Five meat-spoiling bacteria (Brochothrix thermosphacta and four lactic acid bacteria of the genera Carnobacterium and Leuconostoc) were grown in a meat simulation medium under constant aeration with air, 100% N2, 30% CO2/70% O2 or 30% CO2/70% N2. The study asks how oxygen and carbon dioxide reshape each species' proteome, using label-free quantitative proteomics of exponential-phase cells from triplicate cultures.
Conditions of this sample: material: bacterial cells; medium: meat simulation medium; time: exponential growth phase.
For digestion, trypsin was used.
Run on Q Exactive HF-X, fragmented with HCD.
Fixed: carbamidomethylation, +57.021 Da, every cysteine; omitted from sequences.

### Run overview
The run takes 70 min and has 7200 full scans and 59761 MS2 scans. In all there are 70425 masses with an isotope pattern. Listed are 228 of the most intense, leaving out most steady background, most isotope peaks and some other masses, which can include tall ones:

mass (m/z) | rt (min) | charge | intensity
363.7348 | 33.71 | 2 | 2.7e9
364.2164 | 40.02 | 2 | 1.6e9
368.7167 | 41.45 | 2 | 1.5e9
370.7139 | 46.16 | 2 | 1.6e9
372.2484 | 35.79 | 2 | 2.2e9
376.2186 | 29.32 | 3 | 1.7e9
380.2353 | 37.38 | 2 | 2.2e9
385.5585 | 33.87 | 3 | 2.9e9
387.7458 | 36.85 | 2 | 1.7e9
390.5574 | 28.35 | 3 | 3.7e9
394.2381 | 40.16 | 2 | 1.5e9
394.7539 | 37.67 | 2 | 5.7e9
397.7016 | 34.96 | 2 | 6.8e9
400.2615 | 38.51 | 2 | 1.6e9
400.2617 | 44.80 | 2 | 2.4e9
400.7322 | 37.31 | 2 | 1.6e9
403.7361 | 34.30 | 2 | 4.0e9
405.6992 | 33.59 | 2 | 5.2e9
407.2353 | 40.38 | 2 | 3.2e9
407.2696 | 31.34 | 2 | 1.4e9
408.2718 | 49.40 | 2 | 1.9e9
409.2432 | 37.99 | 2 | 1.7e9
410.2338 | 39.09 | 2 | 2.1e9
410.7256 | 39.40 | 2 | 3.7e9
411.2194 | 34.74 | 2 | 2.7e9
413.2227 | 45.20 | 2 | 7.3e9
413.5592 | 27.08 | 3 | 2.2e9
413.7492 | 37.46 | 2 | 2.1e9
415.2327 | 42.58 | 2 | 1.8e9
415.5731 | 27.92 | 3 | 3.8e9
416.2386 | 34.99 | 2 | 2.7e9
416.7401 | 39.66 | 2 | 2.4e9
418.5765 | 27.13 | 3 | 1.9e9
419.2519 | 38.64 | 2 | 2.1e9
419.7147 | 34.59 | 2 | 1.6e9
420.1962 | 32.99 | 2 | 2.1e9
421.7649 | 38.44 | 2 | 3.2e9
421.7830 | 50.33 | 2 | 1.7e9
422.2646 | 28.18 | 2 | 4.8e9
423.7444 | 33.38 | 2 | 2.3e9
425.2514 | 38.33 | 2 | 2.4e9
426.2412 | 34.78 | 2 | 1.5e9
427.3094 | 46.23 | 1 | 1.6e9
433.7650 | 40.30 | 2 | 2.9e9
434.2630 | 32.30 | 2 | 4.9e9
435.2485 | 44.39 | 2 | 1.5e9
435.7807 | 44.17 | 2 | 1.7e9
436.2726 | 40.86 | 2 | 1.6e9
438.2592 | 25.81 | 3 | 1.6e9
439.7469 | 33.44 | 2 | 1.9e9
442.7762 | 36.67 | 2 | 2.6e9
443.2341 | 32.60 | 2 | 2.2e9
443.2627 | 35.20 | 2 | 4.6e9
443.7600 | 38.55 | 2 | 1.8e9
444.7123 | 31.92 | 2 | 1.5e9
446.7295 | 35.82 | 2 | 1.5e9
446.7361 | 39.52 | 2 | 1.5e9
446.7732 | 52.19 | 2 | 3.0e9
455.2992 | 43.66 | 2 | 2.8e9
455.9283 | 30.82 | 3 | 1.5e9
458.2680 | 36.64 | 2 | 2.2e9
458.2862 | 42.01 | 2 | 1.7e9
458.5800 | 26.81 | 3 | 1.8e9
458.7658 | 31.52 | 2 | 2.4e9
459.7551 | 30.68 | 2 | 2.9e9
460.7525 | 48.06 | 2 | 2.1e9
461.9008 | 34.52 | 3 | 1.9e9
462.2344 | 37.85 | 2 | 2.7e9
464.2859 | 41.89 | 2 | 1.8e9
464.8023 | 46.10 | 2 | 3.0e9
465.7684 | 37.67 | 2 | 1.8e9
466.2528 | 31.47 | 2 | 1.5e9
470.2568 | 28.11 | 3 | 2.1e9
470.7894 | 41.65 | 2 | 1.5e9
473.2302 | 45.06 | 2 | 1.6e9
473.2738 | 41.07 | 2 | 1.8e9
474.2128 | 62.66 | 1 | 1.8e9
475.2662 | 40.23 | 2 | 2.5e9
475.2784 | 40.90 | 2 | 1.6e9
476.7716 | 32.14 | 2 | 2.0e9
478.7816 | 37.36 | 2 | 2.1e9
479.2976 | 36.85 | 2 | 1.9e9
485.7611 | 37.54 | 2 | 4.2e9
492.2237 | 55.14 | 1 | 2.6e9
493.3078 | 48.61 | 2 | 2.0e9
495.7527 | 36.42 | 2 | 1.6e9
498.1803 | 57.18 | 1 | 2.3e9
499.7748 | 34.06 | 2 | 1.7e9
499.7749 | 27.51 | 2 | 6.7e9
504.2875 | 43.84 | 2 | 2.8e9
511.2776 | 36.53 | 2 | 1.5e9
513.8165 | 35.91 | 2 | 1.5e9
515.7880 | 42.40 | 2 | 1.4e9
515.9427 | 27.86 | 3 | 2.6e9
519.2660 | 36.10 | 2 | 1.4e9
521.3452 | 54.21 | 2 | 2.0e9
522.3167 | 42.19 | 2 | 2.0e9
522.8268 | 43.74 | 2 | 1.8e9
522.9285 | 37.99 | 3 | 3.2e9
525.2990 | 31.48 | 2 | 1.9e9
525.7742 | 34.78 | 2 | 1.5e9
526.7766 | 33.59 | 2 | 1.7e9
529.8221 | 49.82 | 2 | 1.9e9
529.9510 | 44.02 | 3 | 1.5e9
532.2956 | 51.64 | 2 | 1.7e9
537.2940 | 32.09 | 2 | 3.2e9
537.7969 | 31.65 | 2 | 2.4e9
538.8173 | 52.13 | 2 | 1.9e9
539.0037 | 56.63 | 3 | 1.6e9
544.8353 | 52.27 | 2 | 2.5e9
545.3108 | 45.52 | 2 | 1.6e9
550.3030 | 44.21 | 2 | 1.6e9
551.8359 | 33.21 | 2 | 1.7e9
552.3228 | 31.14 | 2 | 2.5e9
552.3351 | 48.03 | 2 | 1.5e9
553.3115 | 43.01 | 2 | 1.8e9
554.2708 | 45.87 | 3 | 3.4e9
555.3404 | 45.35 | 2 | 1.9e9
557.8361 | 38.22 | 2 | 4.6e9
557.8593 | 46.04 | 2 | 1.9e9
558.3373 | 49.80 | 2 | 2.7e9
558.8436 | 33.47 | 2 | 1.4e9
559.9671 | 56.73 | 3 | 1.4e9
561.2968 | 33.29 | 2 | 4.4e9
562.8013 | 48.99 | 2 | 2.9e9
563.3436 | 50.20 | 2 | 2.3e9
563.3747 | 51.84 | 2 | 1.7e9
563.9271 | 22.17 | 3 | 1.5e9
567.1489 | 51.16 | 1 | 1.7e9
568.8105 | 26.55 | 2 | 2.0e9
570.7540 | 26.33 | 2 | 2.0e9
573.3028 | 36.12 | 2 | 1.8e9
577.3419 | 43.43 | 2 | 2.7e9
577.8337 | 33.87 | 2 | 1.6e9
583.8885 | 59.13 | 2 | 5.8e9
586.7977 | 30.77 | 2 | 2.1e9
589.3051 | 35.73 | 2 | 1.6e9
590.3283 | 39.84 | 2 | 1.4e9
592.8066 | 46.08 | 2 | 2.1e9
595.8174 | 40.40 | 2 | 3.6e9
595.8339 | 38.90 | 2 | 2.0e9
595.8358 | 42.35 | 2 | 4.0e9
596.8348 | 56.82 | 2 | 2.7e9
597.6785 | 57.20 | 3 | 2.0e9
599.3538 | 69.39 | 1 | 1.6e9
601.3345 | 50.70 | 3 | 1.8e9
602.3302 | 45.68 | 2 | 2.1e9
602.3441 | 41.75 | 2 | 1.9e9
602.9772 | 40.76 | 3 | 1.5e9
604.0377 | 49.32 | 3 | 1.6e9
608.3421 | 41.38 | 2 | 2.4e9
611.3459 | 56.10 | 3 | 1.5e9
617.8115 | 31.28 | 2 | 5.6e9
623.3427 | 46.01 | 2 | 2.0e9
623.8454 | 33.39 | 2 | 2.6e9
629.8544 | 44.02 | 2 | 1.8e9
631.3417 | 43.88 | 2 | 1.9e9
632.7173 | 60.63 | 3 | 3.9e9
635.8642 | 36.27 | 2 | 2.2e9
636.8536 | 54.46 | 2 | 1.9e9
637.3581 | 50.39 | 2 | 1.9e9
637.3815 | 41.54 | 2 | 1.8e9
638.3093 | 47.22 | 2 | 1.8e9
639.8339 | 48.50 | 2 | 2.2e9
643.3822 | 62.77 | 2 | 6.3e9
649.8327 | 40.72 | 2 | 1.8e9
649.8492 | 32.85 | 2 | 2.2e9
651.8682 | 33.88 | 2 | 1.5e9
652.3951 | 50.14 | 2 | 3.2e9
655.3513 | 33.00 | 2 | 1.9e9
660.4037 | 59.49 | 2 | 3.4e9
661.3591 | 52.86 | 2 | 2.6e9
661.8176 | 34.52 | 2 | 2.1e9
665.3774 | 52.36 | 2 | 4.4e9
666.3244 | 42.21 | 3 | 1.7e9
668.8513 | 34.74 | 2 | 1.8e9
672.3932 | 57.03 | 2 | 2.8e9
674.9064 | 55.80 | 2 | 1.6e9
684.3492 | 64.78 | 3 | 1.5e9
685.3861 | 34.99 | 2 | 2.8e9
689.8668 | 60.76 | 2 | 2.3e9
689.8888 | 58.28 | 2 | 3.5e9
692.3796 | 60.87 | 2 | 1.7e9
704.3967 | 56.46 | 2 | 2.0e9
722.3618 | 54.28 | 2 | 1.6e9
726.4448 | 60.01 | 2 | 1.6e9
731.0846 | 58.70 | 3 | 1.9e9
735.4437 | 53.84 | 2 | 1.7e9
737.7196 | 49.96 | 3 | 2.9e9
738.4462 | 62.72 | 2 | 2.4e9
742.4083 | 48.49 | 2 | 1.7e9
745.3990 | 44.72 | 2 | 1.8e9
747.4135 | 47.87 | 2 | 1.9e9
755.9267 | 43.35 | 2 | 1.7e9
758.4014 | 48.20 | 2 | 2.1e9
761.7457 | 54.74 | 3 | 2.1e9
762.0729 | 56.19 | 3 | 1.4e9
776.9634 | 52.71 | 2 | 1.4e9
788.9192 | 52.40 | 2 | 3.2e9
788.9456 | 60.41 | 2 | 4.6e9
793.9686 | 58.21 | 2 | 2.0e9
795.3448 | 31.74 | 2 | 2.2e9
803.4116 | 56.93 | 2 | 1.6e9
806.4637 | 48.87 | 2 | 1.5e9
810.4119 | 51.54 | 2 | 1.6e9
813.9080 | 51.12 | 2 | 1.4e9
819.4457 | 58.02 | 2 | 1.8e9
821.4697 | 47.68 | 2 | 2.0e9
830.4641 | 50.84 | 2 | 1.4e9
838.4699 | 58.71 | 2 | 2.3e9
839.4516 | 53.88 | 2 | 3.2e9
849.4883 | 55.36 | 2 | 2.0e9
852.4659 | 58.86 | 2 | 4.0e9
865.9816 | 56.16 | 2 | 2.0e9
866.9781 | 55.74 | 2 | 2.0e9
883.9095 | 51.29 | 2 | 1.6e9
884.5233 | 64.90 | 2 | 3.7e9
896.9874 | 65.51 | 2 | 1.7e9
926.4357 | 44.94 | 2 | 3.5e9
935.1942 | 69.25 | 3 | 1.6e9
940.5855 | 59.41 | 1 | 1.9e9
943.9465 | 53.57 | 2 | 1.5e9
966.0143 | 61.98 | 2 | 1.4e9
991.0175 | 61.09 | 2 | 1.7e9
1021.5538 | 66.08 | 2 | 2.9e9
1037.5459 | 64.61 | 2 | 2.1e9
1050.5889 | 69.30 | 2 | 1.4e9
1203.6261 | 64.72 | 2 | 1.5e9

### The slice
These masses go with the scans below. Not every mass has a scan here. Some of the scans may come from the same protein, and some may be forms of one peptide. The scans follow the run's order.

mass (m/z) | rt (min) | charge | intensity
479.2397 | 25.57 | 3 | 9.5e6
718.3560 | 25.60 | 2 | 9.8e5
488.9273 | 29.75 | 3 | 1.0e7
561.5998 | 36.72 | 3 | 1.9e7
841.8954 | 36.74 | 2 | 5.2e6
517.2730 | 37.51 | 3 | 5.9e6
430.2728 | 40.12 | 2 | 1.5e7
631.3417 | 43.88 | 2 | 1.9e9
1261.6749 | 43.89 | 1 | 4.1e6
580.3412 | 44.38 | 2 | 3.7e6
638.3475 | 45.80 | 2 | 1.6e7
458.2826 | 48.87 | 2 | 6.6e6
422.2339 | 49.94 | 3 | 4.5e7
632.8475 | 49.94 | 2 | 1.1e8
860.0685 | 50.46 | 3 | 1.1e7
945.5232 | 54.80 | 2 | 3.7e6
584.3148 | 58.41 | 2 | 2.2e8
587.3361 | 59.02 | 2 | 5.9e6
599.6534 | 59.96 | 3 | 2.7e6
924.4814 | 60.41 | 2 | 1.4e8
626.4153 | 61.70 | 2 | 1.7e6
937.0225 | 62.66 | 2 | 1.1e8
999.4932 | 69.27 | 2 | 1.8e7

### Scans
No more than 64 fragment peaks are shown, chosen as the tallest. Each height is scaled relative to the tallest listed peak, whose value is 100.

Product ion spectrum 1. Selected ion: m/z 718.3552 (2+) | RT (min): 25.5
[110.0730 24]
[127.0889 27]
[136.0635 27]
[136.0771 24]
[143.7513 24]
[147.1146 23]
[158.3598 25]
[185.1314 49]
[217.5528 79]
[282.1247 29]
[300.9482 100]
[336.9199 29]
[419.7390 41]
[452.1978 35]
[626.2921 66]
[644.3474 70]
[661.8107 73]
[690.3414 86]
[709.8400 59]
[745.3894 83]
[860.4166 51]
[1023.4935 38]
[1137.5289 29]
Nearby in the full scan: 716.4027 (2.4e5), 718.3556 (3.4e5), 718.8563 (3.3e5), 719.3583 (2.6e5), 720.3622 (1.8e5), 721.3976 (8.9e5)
Possible identities:
#1 IANNYDTPDREK (prob. 99%)
Protein: Class I SAM-dependent methyltransferase (CNY62_07780, A0A1D2KBM4)
Matched peaks:
ion	m/z
y1	147.1146
y5	644.3474
y6	745.3894
y7	860.4166
y8	1023.4935
y9	1137.5289
y10++	626.2921
y11++	661.8107
b2	185.1314
precursor-NH3++	709.8400
imm(Y)	136.0771

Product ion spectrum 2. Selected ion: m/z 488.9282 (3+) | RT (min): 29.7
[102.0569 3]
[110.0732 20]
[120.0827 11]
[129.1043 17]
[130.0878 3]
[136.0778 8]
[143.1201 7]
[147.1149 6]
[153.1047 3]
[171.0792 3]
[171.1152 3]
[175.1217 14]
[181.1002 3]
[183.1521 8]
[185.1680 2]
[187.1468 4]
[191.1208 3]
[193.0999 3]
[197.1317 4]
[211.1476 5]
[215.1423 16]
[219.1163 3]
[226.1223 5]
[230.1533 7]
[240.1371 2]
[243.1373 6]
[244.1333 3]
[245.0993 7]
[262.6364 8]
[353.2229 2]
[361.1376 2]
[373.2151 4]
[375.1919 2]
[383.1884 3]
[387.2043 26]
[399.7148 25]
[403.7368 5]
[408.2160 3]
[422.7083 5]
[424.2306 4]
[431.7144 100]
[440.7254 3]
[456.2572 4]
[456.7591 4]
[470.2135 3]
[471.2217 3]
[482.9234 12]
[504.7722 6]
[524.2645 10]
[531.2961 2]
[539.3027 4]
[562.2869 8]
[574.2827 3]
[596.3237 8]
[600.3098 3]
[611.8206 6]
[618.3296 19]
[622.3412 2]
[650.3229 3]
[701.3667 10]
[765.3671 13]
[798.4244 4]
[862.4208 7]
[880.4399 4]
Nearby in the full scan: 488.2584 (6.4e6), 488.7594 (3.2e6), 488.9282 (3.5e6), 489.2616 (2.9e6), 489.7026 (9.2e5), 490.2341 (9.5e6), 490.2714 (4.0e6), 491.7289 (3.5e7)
Possible identities:
#1 ELVDKGDAIHPDR (prob. 99%)
Protein: Dihydroxy-acid dehydratase (ilvD, A0A1D2L842)
Matched peaks:
ion	m/z
y1	175.1217
y3	387.2043
y4	524.2645
y4++	262.6364
y8	880.4399
y8++	440.7254
y9++	504.7722
y10++	562.2869
y10+++	375.1919
y11++	611.8206
y11+++	408.2160
b2	243.1373
y8-H2O++	431.7144
a1	102.0569
a2	215.1423
precursor-H2O+++	482.9234
DK internal	244.1333
imm(H)	110.0732

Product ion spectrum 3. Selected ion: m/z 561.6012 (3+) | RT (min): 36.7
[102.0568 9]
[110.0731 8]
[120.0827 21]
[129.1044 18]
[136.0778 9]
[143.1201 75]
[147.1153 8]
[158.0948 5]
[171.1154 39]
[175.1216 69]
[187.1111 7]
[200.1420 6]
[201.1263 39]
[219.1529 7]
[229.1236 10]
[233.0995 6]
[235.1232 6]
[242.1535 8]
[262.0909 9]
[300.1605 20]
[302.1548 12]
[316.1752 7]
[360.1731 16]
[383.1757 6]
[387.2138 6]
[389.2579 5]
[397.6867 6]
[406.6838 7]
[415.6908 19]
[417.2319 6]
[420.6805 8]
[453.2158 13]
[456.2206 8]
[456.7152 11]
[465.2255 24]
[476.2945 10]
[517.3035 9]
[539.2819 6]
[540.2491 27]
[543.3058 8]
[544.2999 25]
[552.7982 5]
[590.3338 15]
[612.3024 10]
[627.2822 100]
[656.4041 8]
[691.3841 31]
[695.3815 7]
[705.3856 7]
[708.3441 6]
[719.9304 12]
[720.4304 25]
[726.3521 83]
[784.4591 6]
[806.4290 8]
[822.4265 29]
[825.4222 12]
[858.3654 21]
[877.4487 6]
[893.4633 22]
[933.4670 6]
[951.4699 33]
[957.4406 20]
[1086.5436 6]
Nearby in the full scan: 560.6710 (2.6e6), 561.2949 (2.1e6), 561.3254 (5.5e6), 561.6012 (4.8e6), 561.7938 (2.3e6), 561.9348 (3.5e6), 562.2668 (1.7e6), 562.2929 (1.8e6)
Possible identities:
#1 GGM(ox)TPHNFVVSSYDR (prob. 99%)
Protein: Branched-chain-amino-acid aminotransferase (ilvE, A0A1D2K8Z0)
Matched peaks:
ion	m/z
y1	175.1216
y3	453.2158
y4	540.2491
y5	627.2822
y6	726.3521
y7	825.4222
y9	1086.5436
y10++	612.3024
b3	262.0909
b8	858.3654
b9	957.4406
y1-NH3	158.0948
y6-H2O	708.3441
b8-H2O++	420.6805
imm(H)	110.0731
imm(F)	120.0827
imm(Y)	136.0778

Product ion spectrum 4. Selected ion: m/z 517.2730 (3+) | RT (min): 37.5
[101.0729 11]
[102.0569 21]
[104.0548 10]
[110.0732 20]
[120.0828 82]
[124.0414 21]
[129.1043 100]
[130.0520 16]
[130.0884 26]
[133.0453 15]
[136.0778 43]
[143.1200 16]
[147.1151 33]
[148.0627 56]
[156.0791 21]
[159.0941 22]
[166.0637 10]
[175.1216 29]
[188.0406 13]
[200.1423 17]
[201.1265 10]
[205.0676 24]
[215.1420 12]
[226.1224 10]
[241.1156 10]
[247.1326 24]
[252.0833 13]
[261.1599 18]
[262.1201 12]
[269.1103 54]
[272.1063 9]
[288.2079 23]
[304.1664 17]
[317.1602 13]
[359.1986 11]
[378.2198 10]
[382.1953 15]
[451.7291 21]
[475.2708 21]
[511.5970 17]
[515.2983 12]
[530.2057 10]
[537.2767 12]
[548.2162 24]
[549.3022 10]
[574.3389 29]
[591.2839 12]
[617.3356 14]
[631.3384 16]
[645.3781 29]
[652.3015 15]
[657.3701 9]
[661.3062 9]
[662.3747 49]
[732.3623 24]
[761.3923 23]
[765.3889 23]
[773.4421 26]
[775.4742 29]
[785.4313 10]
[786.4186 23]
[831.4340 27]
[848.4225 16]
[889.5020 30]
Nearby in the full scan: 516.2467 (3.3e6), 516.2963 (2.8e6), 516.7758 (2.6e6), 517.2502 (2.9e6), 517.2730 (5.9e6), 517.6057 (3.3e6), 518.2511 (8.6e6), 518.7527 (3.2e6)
Possible identities:
#1 CKDGSINLFRPDK (prob. 99%)
Protein: Branched-chain-amino-acid aminotransferase (ilvE, A0A1D2K8Z0)
Matched peaks:
ion	m/z
y1	147.1151
y3	359.1986
y4	515.2983
y5	662.3747
y7	889.5020
y11++	631.3384
b5	548.2162
b6	661.3062
y1-H2O	129.1043
y1-NH3	130.0884
b2-NH3	272.1063
b5-H2O	530.2057
a1	133.0453
precursor-NH3+++	511.5970
imm(F)	120.0828

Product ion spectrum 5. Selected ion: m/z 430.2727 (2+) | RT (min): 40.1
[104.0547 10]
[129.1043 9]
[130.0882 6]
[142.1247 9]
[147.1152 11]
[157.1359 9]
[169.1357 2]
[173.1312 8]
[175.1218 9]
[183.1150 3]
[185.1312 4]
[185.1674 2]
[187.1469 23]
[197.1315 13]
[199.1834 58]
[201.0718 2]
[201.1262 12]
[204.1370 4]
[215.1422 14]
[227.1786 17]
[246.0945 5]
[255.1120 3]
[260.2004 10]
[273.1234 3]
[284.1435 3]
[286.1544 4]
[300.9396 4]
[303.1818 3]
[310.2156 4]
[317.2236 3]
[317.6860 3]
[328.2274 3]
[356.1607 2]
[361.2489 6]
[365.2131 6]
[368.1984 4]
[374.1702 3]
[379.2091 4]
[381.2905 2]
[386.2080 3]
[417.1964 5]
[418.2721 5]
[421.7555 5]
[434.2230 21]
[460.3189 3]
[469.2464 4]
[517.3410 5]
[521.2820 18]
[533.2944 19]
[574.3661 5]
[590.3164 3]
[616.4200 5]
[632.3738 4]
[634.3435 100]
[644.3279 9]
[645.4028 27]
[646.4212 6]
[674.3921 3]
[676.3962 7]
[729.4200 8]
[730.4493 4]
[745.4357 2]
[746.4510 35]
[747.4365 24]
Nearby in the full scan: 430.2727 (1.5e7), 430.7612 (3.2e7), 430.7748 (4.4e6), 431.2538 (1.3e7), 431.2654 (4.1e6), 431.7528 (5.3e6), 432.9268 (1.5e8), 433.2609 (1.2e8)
Possible identities:
#1 ITANSILK (prob. 99%)
Protein: Class I SAM-dependent methyltransferase (CNY62_07780, A0A1D2KBM4)
Matched peaks:
ion	m/z
y1	147.1152
y2	260.2004
y4	460.3189
y5	574.3661
y6	645.4028
y7	746.4510
b2	215.1422
y1-H2O	129.1043
y1-NH3	130.0882
y7-NH3	729.4200
y7-NH3++	365.2131
b2-H2O	197.1315
b5-H2O	469.2464
a2	187.1469
precursor-NH3++	421.7555
ANS-H2O internal	255.1120
ANS internal	273.1234
TANS internal	374.1702
ANSI internal	386.2080

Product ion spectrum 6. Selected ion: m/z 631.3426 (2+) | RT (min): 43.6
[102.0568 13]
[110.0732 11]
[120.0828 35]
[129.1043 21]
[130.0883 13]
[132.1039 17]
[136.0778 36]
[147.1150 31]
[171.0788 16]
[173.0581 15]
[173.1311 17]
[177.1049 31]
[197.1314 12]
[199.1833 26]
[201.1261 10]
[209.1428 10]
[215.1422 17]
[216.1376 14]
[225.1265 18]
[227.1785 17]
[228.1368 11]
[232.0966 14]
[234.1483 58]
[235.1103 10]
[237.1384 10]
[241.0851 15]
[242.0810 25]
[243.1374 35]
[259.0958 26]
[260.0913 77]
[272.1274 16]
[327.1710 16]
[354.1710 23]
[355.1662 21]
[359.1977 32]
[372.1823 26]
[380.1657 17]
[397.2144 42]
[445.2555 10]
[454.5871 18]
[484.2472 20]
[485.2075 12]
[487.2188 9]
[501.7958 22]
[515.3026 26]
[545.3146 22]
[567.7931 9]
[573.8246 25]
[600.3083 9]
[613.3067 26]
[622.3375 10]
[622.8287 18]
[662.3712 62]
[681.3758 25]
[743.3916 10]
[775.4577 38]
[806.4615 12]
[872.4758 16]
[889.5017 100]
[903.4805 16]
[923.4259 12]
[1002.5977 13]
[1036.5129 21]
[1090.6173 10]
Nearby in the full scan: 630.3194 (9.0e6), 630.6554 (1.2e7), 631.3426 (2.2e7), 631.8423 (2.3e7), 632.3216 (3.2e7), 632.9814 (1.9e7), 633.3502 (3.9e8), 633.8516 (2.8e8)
Against scan 4, this peptide measures about 288.13 Da lighter. Recurring here: scan 4's y1, y3, y4, y5 and y7. Shifted by that mass: that scan's b5 to 260.0913 (b3 here).
Possible identities:
#1 DGSINLFRPDK (prob. 99%)
Protein: Branched-chain-amino-acid aminotransferase (ilvE, A0A1D2K8Z0)
Matched peaks:
ion	m/z
y1	147.1150
y3	359.1977
y4	515.3026
y5	662.3712
y6	775.4577
y7	889.5017
y7++	445.2555
y8++	501.7958
y9++	545.3146
y10++	573.8246
b2	173.0581
b3	260.0913
b5	487.2188
b6	600.3083
b8	903.4805
y1-H2O	129.1043
y1-NH3	130.0883
y7-NH3	872.4758
b3-H2O	242.0810
b4-H2O	355.1662
a3	232.0966
precursor-H2O++	622.3375
precursor-NH3++	622.8287
SI-CO internal	173.1311
SI internal	201.1261
IN internal	228.1368
imm(F)	120.0828

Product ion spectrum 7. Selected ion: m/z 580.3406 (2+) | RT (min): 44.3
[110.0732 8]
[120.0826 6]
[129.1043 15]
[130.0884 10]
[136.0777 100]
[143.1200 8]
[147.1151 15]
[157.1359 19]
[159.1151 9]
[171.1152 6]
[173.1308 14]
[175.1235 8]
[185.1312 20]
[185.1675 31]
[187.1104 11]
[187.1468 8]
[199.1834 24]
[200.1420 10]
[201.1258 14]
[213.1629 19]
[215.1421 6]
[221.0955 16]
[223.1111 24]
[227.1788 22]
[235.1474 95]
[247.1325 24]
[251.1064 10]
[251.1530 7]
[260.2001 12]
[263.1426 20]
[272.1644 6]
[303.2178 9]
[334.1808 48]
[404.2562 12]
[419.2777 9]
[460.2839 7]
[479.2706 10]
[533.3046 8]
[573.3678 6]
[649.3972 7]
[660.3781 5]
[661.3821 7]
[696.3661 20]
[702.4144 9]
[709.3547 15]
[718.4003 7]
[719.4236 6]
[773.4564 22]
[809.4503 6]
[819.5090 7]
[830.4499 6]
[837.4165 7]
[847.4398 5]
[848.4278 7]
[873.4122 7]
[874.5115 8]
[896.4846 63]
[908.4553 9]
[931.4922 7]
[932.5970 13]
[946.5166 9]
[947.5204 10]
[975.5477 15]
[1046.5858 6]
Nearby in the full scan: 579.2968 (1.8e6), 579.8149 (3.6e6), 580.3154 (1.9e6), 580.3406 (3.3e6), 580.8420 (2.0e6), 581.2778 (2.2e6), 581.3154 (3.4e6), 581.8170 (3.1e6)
Possible identities:
#1 LATTAEIAELK (prob. 90%)
Protein: Phosphoribosylaminoimidazole-succinocarboxamide synthase (purC, A0A1D2K8F7)
Matched peaks:
ion	m/z
y1	147.1151
y2	260.2001
y4	460.2839
y5	573.3678
y6	702.4144
y7	773.4564
y9	975.5477
y10	1046.5858
b2	185.1312
y1-H2O	129.1043
y1-NH3	130.0884
y9-H2O++	479.2706
a2	157.1359

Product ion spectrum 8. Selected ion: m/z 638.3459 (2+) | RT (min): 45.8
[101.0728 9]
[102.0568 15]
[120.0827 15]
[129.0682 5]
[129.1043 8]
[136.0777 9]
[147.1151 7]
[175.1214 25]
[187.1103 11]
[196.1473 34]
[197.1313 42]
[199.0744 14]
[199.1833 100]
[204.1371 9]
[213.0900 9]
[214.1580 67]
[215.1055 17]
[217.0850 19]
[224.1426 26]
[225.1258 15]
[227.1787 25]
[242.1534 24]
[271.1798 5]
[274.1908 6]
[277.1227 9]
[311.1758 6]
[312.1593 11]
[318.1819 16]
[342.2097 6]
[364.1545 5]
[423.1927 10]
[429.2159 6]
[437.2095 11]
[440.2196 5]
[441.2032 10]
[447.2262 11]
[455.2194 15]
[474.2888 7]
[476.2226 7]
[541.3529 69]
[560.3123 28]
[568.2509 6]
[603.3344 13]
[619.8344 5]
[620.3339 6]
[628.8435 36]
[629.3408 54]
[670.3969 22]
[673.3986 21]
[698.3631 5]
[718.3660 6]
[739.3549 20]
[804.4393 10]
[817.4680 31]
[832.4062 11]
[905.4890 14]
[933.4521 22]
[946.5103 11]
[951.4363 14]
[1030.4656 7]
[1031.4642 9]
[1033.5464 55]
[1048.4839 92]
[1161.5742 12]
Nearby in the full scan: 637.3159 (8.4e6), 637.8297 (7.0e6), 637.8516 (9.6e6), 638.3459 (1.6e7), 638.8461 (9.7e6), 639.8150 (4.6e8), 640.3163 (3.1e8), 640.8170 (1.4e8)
Possible identities:
#1 QLETMILENGK (prob. 99%)
Protein: Xanthine phosphoribosyltransferase (xpt, A0A1D2K871)
Matched peaks:
ion	m/z
y1	147.1151
y2	204.1371
y3	318.1819
y4	447.2262
y5	560.3123
y6	673.3986
y7	804.4393
y8	905.4890
b2	242.1534
y1-H2O	129.1043
y2-NH3	187.1103
y4-H2O	429.2159
b2-H2O	224.1426
b2-NH3	225.1258
b4-NH3	455.2194
b6-H2O	698.3631
a1	101.0728
a2	214.1580
precursor-H2O++	629.3408
imm(E)	102.0568
Another precursor seems to contribute: IIDTNDEWIR, charge 2, m/z 637.83; its peaks: y1 175.1214, b2 227.1787, b3 342.2097, y3 474.2888, y4 603.3344, y5 718.3660, y6 832.4062, y7 933.4521, y8 1048.4839, y9 1161.5742

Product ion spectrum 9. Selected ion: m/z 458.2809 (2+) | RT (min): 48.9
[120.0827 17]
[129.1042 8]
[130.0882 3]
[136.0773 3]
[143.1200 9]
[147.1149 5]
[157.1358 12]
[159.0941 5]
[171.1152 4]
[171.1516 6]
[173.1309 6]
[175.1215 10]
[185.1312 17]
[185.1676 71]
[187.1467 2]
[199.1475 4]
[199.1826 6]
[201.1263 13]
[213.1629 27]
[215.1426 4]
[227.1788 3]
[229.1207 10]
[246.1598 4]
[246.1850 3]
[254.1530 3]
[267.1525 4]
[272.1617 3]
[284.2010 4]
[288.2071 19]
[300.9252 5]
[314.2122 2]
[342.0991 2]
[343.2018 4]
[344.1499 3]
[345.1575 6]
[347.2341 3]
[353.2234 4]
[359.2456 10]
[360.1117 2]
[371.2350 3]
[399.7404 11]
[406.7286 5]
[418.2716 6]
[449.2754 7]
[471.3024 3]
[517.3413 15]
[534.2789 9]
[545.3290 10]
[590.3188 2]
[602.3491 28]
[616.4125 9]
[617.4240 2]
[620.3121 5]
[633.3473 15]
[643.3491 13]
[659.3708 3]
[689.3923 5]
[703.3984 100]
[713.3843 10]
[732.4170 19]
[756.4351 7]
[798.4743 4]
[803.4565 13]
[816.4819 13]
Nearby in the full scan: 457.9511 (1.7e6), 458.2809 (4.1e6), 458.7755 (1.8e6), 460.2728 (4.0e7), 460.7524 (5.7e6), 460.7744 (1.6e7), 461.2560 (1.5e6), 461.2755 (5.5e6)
Possible identities:
#1 VLTGWLAR (prob. 99%)
Protein: Dihydroxy-acid dehydratase (ilvD, A0A1D2L842)
Matched peaks:
ion	m/z
y1	175.1215
y2	246.1598
y3	359.2456
y4	545.3290
y5	602.3491
y6	703.3984
y7	816.4819
b2	213.1629
b3	314.2122
b4	371.2350
y6-H2O++	343.2018
y7-H2O	798.4743
y7-H2O++	399.7404
b4-H2O	353.2234
a2	185.1676
precursor-H2O++	449.2754
LA-CO internal	157.1358
LA internal	185.1312
LT-CO internal	187.1467
LT internal	215.1426
imm(W)	159.0941
Another precursor seems to contribute: KTAGIGDIVVATVK, charge 3, m/z 457.95; its peaks: y1 147.1149, y2 246.1850, y3 347.2341, y4 418.2716, b5 471.3024, y5 517.3413, y6 616.4125, b7 643.3491, b8 756.4351

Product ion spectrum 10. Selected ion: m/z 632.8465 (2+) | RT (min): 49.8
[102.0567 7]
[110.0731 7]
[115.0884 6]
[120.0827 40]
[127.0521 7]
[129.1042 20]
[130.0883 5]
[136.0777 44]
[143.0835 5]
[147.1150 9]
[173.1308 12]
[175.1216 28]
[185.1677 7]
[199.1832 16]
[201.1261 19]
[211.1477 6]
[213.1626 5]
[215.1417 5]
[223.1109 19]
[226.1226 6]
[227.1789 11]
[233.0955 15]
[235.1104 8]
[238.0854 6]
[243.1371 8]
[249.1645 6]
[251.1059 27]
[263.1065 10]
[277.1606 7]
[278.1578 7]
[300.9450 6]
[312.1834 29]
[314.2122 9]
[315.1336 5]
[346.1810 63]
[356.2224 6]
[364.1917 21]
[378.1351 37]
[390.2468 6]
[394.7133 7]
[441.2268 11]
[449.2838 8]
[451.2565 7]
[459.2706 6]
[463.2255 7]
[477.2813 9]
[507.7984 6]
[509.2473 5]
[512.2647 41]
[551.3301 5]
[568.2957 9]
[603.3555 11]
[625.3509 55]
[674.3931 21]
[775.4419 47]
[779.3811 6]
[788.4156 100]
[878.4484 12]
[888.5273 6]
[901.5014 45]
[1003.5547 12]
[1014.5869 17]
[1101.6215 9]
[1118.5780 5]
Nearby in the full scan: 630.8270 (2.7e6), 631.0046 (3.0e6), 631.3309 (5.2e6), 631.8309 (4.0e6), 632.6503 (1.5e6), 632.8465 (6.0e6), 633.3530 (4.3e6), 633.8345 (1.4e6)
Possible identities:
#1 YSLLYLAEHR (prob. 99%)
Protein: Branched-chain-amino-acid aminotransferase (ilvE, A0A1D2K8Z0)
Matched peaks:
ion	m/z
y1	175.1216
y2	312.1834
y3	441.2268
y4	512.2647
y5	625.3509
y6	788.4156
y6++	394.7133
y7	901.5014
y7++	451.2565
y8	1014.5869
y8++	507.7984
y9	1101.6215
b2	251.1059
b3	364.1917
b4	477.2813
b2-H2O	233.0955
b3-H2O	346.1810
b4-H2O	459.2706
a2	223.1109
a4	449.2838
SL-CO internal	173.1308
LL-CO internal	199.1832
SL internal	201.1261
LL internal	227.1789
LY-CO internal	249.1645
LY internal	277.1606
SLL internal	314.2122
LLY internal	390.2468
imm(E)	102.0567
imm(H)	110.0731
imm(Y)	136.0777
Another precursor seems to contribute: FDDITASLVER, charge 2, m/z 633.33; its peaks: b2 263.1065, b3 378.1351, y5 603.3555, y6 674.3931, y7 775.4419, y8 888.5273, y9 1003.5547, y10 1118.5780

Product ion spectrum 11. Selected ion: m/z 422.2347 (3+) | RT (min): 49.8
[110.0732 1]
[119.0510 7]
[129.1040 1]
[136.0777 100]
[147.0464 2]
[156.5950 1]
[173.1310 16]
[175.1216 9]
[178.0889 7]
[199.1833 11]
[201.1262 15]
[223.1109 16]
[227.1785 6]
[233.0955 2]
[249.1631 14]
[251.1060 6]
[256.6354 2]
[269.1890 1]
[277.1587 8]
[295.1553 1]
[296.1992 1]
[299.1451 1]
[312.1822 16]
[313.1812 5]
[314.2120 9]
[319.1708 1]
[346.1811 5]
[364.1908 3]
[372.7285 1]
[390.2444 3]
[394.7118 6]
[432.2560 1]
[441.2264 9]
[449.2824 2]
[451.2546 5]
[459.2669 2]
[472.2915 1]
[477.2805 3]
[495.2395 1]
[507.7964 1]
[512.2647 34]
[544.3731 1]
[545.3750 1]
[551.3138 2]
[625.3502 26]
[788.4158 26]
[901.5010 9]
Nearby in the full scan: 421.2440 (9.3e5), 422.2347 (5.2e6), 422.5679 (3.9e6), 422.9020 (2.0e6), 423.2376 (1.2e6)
Same neutral mass as scan 10, at another charge and at about the same time. The peaks in common include scan 10's y3, y4, y5, y6, y6++, y7, y7++ and y8++.
Possible identities:
#1 YSLLYLAEHR (prob. 99%)
Protein: Branched-chain-amino-acid aminotransferase (ilvE, A0A1D2K8Z0)
Matched peaks:
ion	m/z
y1	175.1216
y2	312.1822
y2++	156.5950
y3	441.2264
y4	512.2647
y4++	256.6354
y5	625.3502
y5++	313.1812
y6	788.4158
y6++	394.7118
y7	901.5010
y7++	451.2546
y8++	507.7964
y9++	551.3138
b2	251.1060
b3	364.1908
b4	477.2805
y2-NH3	295.1553
y4-NH3	495.2395
b2-H2O	233.0955
b3-H2O	346.1811
b4-H2O	459.2669
a2	223.1109
a4	449.2824
SL-CO internal	173.1310
LL-CO internal	199.1833
SL internal	201.1262
LL internal	227.1785
LY-CO internal	249.1631
LY internal	277.1587
SLL-H2O internal	296.1992
SLL internal	314.2120
LLY internal	390.2444
imm(H)	110.0732
imm(Y)	136.0777

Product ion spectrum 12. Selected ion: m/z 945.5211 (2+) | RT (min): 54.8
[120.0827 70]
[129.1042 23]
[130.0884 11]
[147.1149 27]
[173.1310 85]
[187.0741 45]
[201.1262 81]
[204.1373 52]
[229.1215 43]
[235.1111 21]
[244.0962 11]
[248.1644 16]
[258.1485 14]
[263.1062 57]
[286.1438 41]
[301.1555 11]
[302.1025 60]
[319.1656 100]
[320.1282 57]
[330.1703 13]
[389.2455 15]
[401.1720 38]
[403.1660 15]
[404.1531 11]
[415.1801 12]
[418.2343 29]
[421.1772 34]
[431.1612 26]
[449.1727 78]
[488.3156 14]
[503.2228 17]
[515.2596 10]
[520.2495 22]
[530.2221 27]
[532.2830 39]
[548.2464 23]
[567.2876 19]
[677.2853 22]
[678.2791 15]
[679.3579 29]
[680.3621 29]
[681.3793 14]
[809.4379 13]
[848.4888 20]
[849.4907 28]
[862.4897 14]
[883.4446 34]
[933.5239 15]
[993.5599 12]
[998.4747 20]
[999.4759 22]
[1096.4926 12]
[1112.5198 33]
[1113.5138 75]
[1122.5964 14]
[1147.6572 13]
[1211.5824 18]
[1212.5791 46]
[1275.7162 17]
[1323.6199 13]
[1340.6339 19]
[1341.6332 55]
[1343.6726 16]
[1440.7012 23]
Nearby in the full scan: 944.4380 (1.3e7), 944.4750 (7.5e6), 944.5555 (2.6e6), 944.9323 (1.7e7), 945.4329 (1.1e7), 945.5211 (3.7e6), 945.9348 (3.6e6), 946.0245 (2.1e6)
Possible identities:
#1 SLVDQAGATLAGM(ox)GIVIEK at M+1 (prob. 90%)
Protein: Xanthine phosphoribosyltransferase (xpt, A0A1D2K871)
Matched peaks:
ion	m/z
y1	147.1149
y3	389.2455
y4	488.3156
y8	862.4897
y9	933.5239
y11	1147.6572
y13	1275.7162
b2	201.1262
y1-H2O	129.1042
y1-NH3	130.0884
y2-H2O	258.1485
a2	173.1310

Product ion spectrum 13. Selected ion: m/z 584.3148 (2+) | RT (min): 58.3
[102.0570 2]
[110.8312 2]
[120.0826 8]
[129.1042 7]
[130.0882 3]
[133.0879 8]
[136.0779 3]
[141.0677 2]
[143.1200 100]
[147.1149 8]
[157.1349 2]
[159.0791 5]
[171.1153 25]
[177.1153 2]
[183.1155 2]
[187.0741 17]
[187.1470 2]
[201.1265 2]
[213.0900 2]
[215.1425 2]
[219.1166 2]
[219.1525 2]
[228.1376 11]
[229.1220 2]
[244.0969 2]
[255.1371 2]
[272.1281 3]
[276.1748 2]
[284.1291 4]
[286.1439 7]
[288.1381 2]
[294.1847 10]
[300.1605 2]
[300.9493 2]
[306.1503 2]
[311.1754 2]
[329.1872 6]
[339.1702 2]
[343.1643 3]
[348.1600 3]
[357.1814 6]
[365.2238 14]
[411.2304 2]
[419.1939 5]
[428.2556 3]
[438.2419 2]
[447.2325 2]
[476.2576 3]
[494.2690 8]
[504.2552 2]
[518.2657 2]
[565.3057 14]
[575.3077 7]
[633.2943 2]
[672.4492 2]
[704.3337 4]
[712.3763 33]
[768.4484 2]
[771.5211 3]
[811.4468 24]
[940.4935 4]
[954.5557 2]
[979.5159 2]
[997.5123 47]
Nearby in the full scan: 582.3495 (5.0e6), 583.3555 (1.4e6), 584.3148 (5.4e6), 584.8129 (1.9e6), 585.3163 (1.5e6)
Possible identities:
#1 GIGEVFAEAFK (prob. 99%)
Protein: Xanthine phosphoribosyltransferase (xpt, A0A1D2K871)
Matched peaks:
ion	m/z
y1	147.1149
y2	294.1847
y3	365.2238
y4	494.2690
y5	565.3057
y6	712.3763
y7	811.4468
y8	940.4935
y9	997.5123
b2	171.1153
b3	228.1376
b4	357.1814
y1-H2O	129.1042
y1-NH3	130.0882
y2-H2O	276.1748
y4-H2O	476.2576
b4-H2O	339.1702
b5-H2O	438.2419
a2	143.1200
a4	329.1872
precursor-H2O++	575.3077
GE-CO internal	159.0791
GE internal	187.0741
EV-CO internal	201.1265
FA internal	219.1166
EV internal	229.1220
AEA internal	272.1281
GEV internal	286.1439
IGE internal	300.1605
FAE internal	348.1600
EVFA internal	447.2325
imm(E)	102.0570
imm(F)	120.0826

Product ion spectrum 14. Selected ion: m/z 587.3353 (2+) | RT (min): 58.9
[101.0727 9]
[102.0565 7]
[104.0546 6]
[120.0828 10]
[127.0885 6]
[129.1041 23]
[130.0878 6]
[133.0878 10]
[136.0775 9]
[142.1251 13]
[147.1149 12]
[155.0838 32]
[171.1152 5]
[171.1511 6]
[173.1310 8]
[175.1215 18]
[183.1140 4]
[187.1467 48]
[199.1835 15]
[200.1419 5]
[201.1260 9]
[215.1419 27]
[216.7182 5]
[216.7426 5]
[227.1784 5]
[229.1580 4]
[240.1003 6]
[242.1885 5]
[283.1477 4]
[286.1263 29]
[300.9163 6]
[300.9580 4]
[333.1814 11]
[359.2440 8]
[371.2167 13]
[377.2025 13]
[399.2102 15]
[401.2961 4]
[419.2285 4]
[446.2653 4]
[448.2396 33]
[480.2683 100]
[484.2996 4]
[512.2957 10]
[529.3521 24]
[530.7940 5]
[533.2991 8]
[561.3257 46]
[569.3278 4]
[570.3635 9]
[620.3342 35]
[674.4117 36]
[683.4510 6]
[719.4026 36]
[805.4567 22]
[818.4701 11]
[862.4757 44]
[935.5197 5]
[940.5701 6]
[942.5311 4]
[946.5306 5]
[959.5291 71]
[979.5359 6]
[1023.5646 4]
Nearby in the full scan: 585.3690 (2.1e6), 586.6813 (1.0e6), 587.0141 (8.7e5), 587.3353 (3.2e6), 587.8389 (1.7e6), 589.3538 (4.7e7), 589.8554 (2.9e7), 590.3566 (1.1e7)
Possible identities:
#1 ITPGMLLAAMR (prob. 99%)
Protein: Dihydroxy-acid dehydratase (ilvD, A0A1D2L842)
Matched peaks:
ion	m/z
y1	175.1215
y3	377.2025
y4	448.2396
y5	561.3257
y6	674.4117
y7	805.4567
y8	862.4757
y9	959.5291
y9++	480.2683
y10++	530.7940
b2	215.1419
a2	187.1467
PG-CO internal	127.0885
PG internal	155.0838
LL-CO internal	199.1835
LL internal	227.1784
PGM internal	286.1263
PGML internal	399.2102
PGMLL internal	512.2957
imm(M)	104.0546
Another precursor seems to contribute: IKQSLIEQVVSSLGEK, charge 3, m/z 586.68; its peaks: y1 147.1149, b2 242.1885, y3 333.1814, y4 446.2653, y5 533.2991, y6 620.3342, b6 683.4510, y7 719.4026, y8 818.4701, y9 946.5306

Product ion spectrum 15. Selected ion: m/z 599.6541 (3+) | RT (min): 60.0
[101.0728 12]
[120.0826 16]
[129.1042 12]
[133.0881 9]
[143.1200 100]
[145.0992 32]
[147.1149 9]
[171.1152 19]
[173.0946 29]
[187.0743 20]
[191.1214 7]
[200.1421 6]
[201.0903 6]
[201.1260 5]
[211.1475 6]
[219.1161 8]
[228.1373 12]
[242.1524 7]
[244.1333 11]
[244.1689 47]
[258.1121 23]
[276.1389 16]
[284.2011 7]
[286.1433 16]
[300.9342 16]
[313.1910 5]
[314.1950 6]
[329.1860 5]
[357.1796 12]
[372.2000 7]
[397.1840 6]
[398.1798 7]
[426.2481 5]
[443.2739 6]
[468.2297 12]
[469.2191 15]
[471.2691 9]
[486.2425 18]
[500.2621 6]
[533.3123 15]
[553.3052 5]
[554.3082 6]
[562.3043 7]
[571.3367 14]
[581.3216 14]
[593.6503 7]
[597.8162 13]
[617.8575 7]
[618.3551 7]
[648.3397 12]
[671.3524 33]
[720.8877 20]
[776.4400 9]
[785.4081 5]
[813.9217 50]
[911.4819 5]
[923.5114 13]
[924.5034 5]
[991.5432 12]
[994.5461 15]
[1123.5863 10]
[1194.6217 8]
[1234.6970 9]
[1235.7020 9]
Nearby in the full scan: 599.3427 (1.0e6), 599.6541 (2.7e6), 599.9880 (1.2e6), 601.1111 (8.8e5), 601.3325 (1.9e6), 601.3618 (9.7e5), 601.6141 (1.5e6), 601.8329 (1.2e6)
Relative to scan 13, the neutral mass is about 629.33 Da heavier. Recurring here: scan 13's b2, b3 and b4. Shifted by that mass: that scan's y1 to 776.4400 (y7 here), y2 to 923.5114 (y8 here), y3 to 994.5461 (y9 here), y4 to 1123.5863 (y10 here), y5 to 1194.6217 (y11 here).
Possible identities:
#1 GIGEVFAEAFKDSGITR (prob. 99%)
Protein: Xanthine phosphoribosyltransferase (xpt, A0A1D2K871)
Matched peaks:
ion	m/z
y5	533.3123
y6	648.3397
y7	776.4400
y8	923.5114
y9	994.5461
y10	1123.5863
y10++	562.3043
y11	1194.6217
y11++	597.8162
y12++	671.3524
y13++	720.8877
y14++	785.4081
y15++	813.9217
b2	171.1152
b3	228.1373
b4	357.1796
a2	143.1200
a3	200.1421
a4	329.1860
precursor-H2O+++	593.6503
AE-CO internal	173.0946
GE internal	187.0743
FA-CO internal	191.1214
AE internal	201.0903
FA internal	219.1161
KD internal	244.1333
GEV internal	286.1433
imm(F)	120.0826

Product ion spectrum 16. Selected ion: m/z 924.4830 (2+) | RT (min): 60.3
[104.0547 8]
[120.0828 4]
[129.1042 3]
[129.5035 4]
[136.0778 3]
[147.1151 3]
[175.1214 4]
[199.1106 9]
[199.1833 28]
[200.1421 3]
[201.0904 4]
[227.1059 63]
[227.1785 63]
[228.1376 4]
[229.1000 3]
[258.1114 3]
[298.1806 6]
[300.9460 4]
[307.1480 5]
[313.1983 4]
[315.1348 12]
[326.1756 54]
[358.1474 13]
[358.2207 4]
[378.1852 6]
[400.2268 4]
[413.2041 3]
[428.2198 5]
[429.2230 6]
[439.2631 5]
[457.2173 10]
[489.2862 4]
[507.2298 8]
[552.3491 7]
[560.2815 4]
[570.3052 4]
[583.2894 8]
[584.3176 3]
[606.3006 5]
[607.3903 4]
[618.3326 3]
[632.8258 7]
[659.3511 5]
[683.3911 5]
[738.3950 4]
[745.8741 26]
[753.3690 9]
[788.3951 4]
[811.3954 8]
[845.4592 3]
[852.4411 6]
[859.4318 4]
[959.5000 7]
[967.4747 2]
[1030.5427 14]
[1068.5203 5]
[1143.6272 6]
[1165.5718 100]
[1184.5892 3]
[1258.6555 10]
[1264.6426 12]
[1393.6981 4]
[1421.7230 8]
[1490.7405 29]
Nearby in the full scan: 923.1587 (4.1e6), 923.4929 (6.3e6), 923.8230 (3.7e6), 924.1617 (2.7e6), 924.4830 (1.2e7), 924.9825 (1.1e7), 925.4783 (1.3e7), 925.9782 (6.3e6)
Possible identities:
#1 LLMPEVPTDVFVEACK (prob. 99%)
Protein: Branched-chain-amino-acid aminotransferase (ilvE, A0A1D2K8Z0)
Matched peaks:
ion	m/z
y1	147.1151
y2	307.1480
y3	378.1852
y4	507.2298
y5	606.3006
y6	753.3690
y7	852.4411
y8	967.4747
y9	1068.5203
y10	1165.5718
y10++	583.2894
y11	1264.6426
y11++	632.8258
y12	1393.6981
y13	1490.7405
y13++	745.8741
y14++	811.3954
b2	227.1785
b3	358.2207
b5	584.3176
b6	683.3911
y1-H2O	129.1042
y15-NH3++	859.4318
a2	199.1833
PT internal	199.1106
EA internal	201.0904
PE internal	227.1059
VPT internal	298.1806
PEV internal	326.1756
MPE internal	358.1474
MPEV internal	457.2173
PTDVF internal	560.2815
PTDVFV internal	659.3511
imm(M)	104.0547
imm(F)	120.0828

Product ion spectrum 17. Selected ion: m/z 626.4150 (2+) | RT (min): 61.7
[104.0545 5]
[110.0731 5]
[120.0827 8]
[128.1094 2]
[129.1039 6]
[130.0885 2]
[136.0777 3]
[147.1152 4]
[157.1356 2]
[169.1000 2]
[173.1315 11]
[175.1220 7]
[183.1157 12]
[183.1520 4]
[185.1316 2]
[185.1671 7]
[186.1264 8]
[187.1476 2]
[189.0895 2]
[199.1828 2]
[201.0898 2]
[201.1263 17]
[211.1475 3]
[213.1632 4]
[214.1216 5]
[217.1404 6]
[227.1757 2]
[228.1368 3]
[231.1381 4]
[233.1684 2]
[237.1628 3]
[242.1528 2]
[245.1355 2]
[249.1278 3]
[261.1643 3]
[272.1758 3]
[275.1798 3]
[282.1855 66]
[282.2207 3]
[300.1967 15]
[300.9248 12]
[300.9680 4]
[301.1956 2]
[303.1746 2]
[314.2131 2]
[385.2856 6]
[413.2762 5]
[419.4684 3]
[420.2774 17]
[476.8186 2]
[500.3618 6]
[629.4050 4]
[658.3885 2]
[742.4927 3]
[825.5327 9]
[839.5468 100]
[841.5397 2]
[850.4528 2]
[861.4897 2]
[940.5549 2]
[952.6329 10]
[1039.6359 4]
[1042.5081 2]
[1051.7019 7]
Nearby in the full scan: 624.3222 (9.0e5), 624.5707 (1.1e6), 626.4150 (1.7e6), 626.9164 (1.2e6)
Possible identities:
#1 VTVIPIEIIVR (prob. 99%)
Protein: Phosphoribosylaminoimidazole-succinocarboxamide synthase (purC, A0A1D2K8F7)
Matched peaks:
ion	m/z
y1	175.1220
y4	500.3618
y5	629.4050
y6	742.4927
y7	839.5468
y7++	420.2774
y8	952.6329
y8++	476.8186
y9	1051.7019
b2	201.1263
b3	300.1967
b2-H2O	183.1157
b3-H2O	282.1855
a2	173.1315
IP-CO internal	183.1520
VI-CO internal	185.1671
IP internal	211.1475
VI internal	213.1632
TVI internal	314.2131

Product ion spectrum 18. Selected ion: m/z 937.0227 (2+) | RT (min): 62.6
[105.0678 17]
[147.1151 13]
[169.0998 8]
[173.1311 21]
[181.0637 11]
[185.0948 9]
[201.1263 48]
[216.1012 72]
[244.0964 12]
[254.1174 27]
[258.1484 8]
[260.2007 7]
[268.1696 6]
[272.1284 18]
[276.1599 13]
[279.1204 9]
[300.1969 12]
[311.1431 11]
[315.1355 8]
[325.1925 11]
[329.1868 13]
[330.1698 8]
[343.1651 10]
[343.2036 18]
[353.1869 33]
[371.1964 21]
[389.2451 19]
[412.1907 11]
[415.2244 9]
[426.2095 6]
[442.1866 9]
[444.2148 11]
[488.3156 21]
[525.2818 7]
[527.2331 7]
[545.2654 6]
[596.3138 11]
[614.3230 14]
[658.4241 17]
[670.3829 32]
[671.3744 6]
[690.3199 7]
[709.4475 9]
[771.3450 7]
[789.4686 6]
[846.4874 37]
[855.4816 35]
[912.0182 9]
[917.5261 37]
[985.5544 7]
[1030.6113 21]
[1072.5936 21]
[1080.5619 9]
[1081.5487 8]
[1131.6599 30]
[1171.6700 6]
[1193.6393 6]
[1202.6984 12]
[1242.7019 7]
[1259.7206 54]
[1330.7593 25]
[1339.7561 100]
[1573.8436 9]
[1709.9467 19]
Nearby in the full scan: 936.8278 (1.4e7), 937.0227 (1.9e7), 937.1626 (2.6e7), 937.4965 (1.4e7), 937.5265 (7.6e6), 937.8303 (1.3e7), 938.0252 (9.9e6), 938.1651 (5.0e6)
Possible identities:
#1 SLVDQAGATLAGMGIVIEK (prob. 99%)
Protein: Xanthine phosphoribosyltransferase (xpt, A0A1D2K871)
Matched peaks:
ion	m/z
y1	147.1151
y2	276.1599
y3	389.2451
y4	488.3156
y6	658.4241
y7	789.4686
y8	846.4874
y9	917.5261
y10	1030.6113
y11	1131.6599
y12	1202.6984
y13	1259.7206
y14	1330.7593
y16	1573.8436
b2	201.1263
b3	300.1969
b4	415.2244
b6	614.3230
y2-H2O	258.1484
y13-NH3	1242.7019
b6-H2O	596.3138
a2	173.1311
DQA internal	315.1355
VDQ internal	343.1651
GATL internal	343.2036

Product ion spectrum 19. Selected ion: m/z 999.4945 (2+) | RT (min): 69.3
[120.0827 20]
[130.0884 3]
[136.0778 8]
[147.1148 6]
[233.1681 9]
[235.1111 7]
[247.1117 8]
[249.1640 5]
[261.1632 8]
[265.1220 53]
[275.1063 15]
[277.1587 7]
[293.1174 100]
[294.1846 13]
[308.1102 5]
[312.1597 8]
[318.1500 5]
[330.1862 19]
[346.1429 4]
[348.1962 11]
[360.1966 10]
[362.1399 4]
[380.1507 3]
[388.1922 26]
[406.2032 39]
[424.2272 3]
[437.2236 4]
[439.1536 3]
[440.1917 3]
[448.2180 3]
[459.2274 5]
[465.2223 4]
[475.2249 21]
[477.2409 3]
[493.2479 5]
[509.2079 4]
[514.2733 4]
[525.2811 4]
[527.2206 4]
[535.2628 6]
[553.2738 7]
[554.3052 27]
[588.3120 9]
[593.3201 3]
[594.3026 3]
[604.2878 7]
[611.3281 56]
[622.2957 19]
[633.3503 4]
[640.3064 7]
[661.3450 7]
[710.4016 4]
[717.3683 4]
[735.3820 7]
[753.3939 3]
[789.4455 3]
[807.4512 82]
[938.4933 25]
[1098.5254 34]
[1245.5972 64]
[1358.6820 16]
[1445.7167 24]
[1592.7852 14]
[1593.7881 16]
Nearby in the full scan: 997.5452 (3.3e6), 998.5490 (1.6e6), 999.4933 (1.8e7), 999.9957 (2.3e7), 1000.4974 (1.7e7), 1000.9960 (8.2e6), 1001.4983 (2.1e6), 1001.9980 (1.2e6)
Possible identities:
#1 EYIFSIFCMPVGPYFK (prob. 99%)
Protein: Branched-chain-amino-acid aminotransferase (ilvE, A0A1D2K8Z0)
Matched peaks:
ion	m/z
y1	147.1148
y2	294.1846
y4	554.3052
y5	611.3281
y6	710.4016
y7	807.4512
y8	938.4933
y9	1098.5254
y10	1245.5972
y11	1358.6820
y12	1445.7167
y13	1592.7852
b2	293.1174
b3	406.2032
b4	553.2738
b5	640.3064
b6	753.3939
y1-NH3	130.0884
y2-NH3	277.1587
y5-NH3	594.3026
b2-H2O	275.1063
b3-H2O	388.1922
b4-H2O	535.2628
b5-H2O	622.2957
b6-H2O	735.3820
a2	265.1220
a4	525.2811
IF-CO internal	233.1681
FS internal	235.1111
IF internal	261.1632
FC internal	308.1102
GPY internal	318.1500
IFS-H2O internal	330.1862
IFS internal	348.1962
YIF internal	424.2272
FCM internal	439.1536
GPYF internal	465.2223
PVGPY internal	514.2733
PVGPYF internal	661.3450
imm(F)	120.0827
imm(Y)	136.0778
y13 M+1	1593.7881

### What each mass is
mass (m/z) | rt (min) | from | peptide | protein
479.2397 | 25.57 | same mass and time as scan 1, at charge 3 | IANNYDTPDREK | Class I SAM-dependent methyltransferase (A0A1D2KBM4)
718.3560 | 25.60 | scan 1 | IANNYDTPDREK | Class I SAM-dependent methyltransferase (A0A1D2KBM4)
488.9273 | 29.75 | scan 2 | ELVDKGDAIHPDR | ilvD
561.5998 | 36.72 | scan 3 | GGM(ox)TPHNFVVSSYDR | ilvE
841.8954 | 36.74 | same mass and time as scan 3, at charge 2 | GGM(ox)TPHNFVVSSYDR | ilvE
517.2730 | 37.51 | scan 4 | CKDGSINLFRPDK | ilvE
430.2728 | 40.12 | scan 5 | ITANSILK | Class I SAM-dependent methyltransferase (A0A1D2KBM4)
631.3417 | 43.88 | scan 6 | DGSINLFRPDK | ilvE
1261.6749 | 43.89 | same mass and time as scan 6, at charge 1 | DGSINLFRPDK | ilvE
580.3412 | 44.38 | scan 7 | LATTAEIAELK | purC
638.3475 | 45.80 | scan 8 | QLETMILENGK | xpt
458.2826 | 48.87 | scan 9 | VLTGWLAR | ilvD
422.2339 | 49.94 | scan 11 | YSLLYLAEHR | ilvE
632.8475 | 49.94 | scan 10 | YSLLYLAEHR | ilvE
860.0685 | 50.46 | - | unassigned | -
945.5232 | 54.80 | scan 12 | SLVDQAGATLAGM(ox)GIVIEK at M+1 | xpt
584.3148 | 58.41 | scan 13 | GIGEVFAEAFK | xpt
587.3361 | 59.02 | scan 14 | ITPGMLLAAMR | ilvD
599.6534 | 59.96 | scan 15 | GIGEVFAEAFKDSGITR | xpt
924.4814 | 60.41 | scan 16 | LLMPEVPTDVFVEACK | ilvE
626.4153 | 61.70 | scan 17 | VTVIPIEIIVR | purC
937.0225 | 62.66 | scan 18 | SLVDQAGATLAGMGIVIEK | xpt
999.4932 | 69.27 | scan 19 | EYIFSIFCMPVGPYFK | ilvE

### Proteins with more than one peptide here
- Scans 1 and 5: 2 peptides of Class I SAM-dependent methyltransferase (CNY62_07780, A0A1D2KBM4). These scans cover residues 10-21 and 25-32 of its 205 residues.
- Scans 2, 9 and 14: 3 peptides of Dihydroxy-acid dehydratase (ilvD, A0A1D2L842). These scans cover residues 124-134, 329-341 and 534-541 of its 562 residues.
- Scans 3, 4, 6, 10, 11, 16 and 19: 6 peptides of Branched-chain-amino-acid aminotransferase (ilvE, A0A1D2K8Z0). These scans cover residues 66-78, 90-105, 144-174 and 250-259 of its 339 residues.
- Scans 7 and 17: 2 peptides of Phosphoribosylaminoimidazole-succinocarboxamide synthase (purC, A0A1D2K8F7). These scans cover residues 84-94 and 142-152 of its 240 residues.
- Scans 8, 12, 13, 15 and 18: 4 peptides of Xanthine phosphoribosyltransferase (xpt, A0A1D2K871). These scans cover residues 3-13, 37-53 and 138-156 of its 193 residues.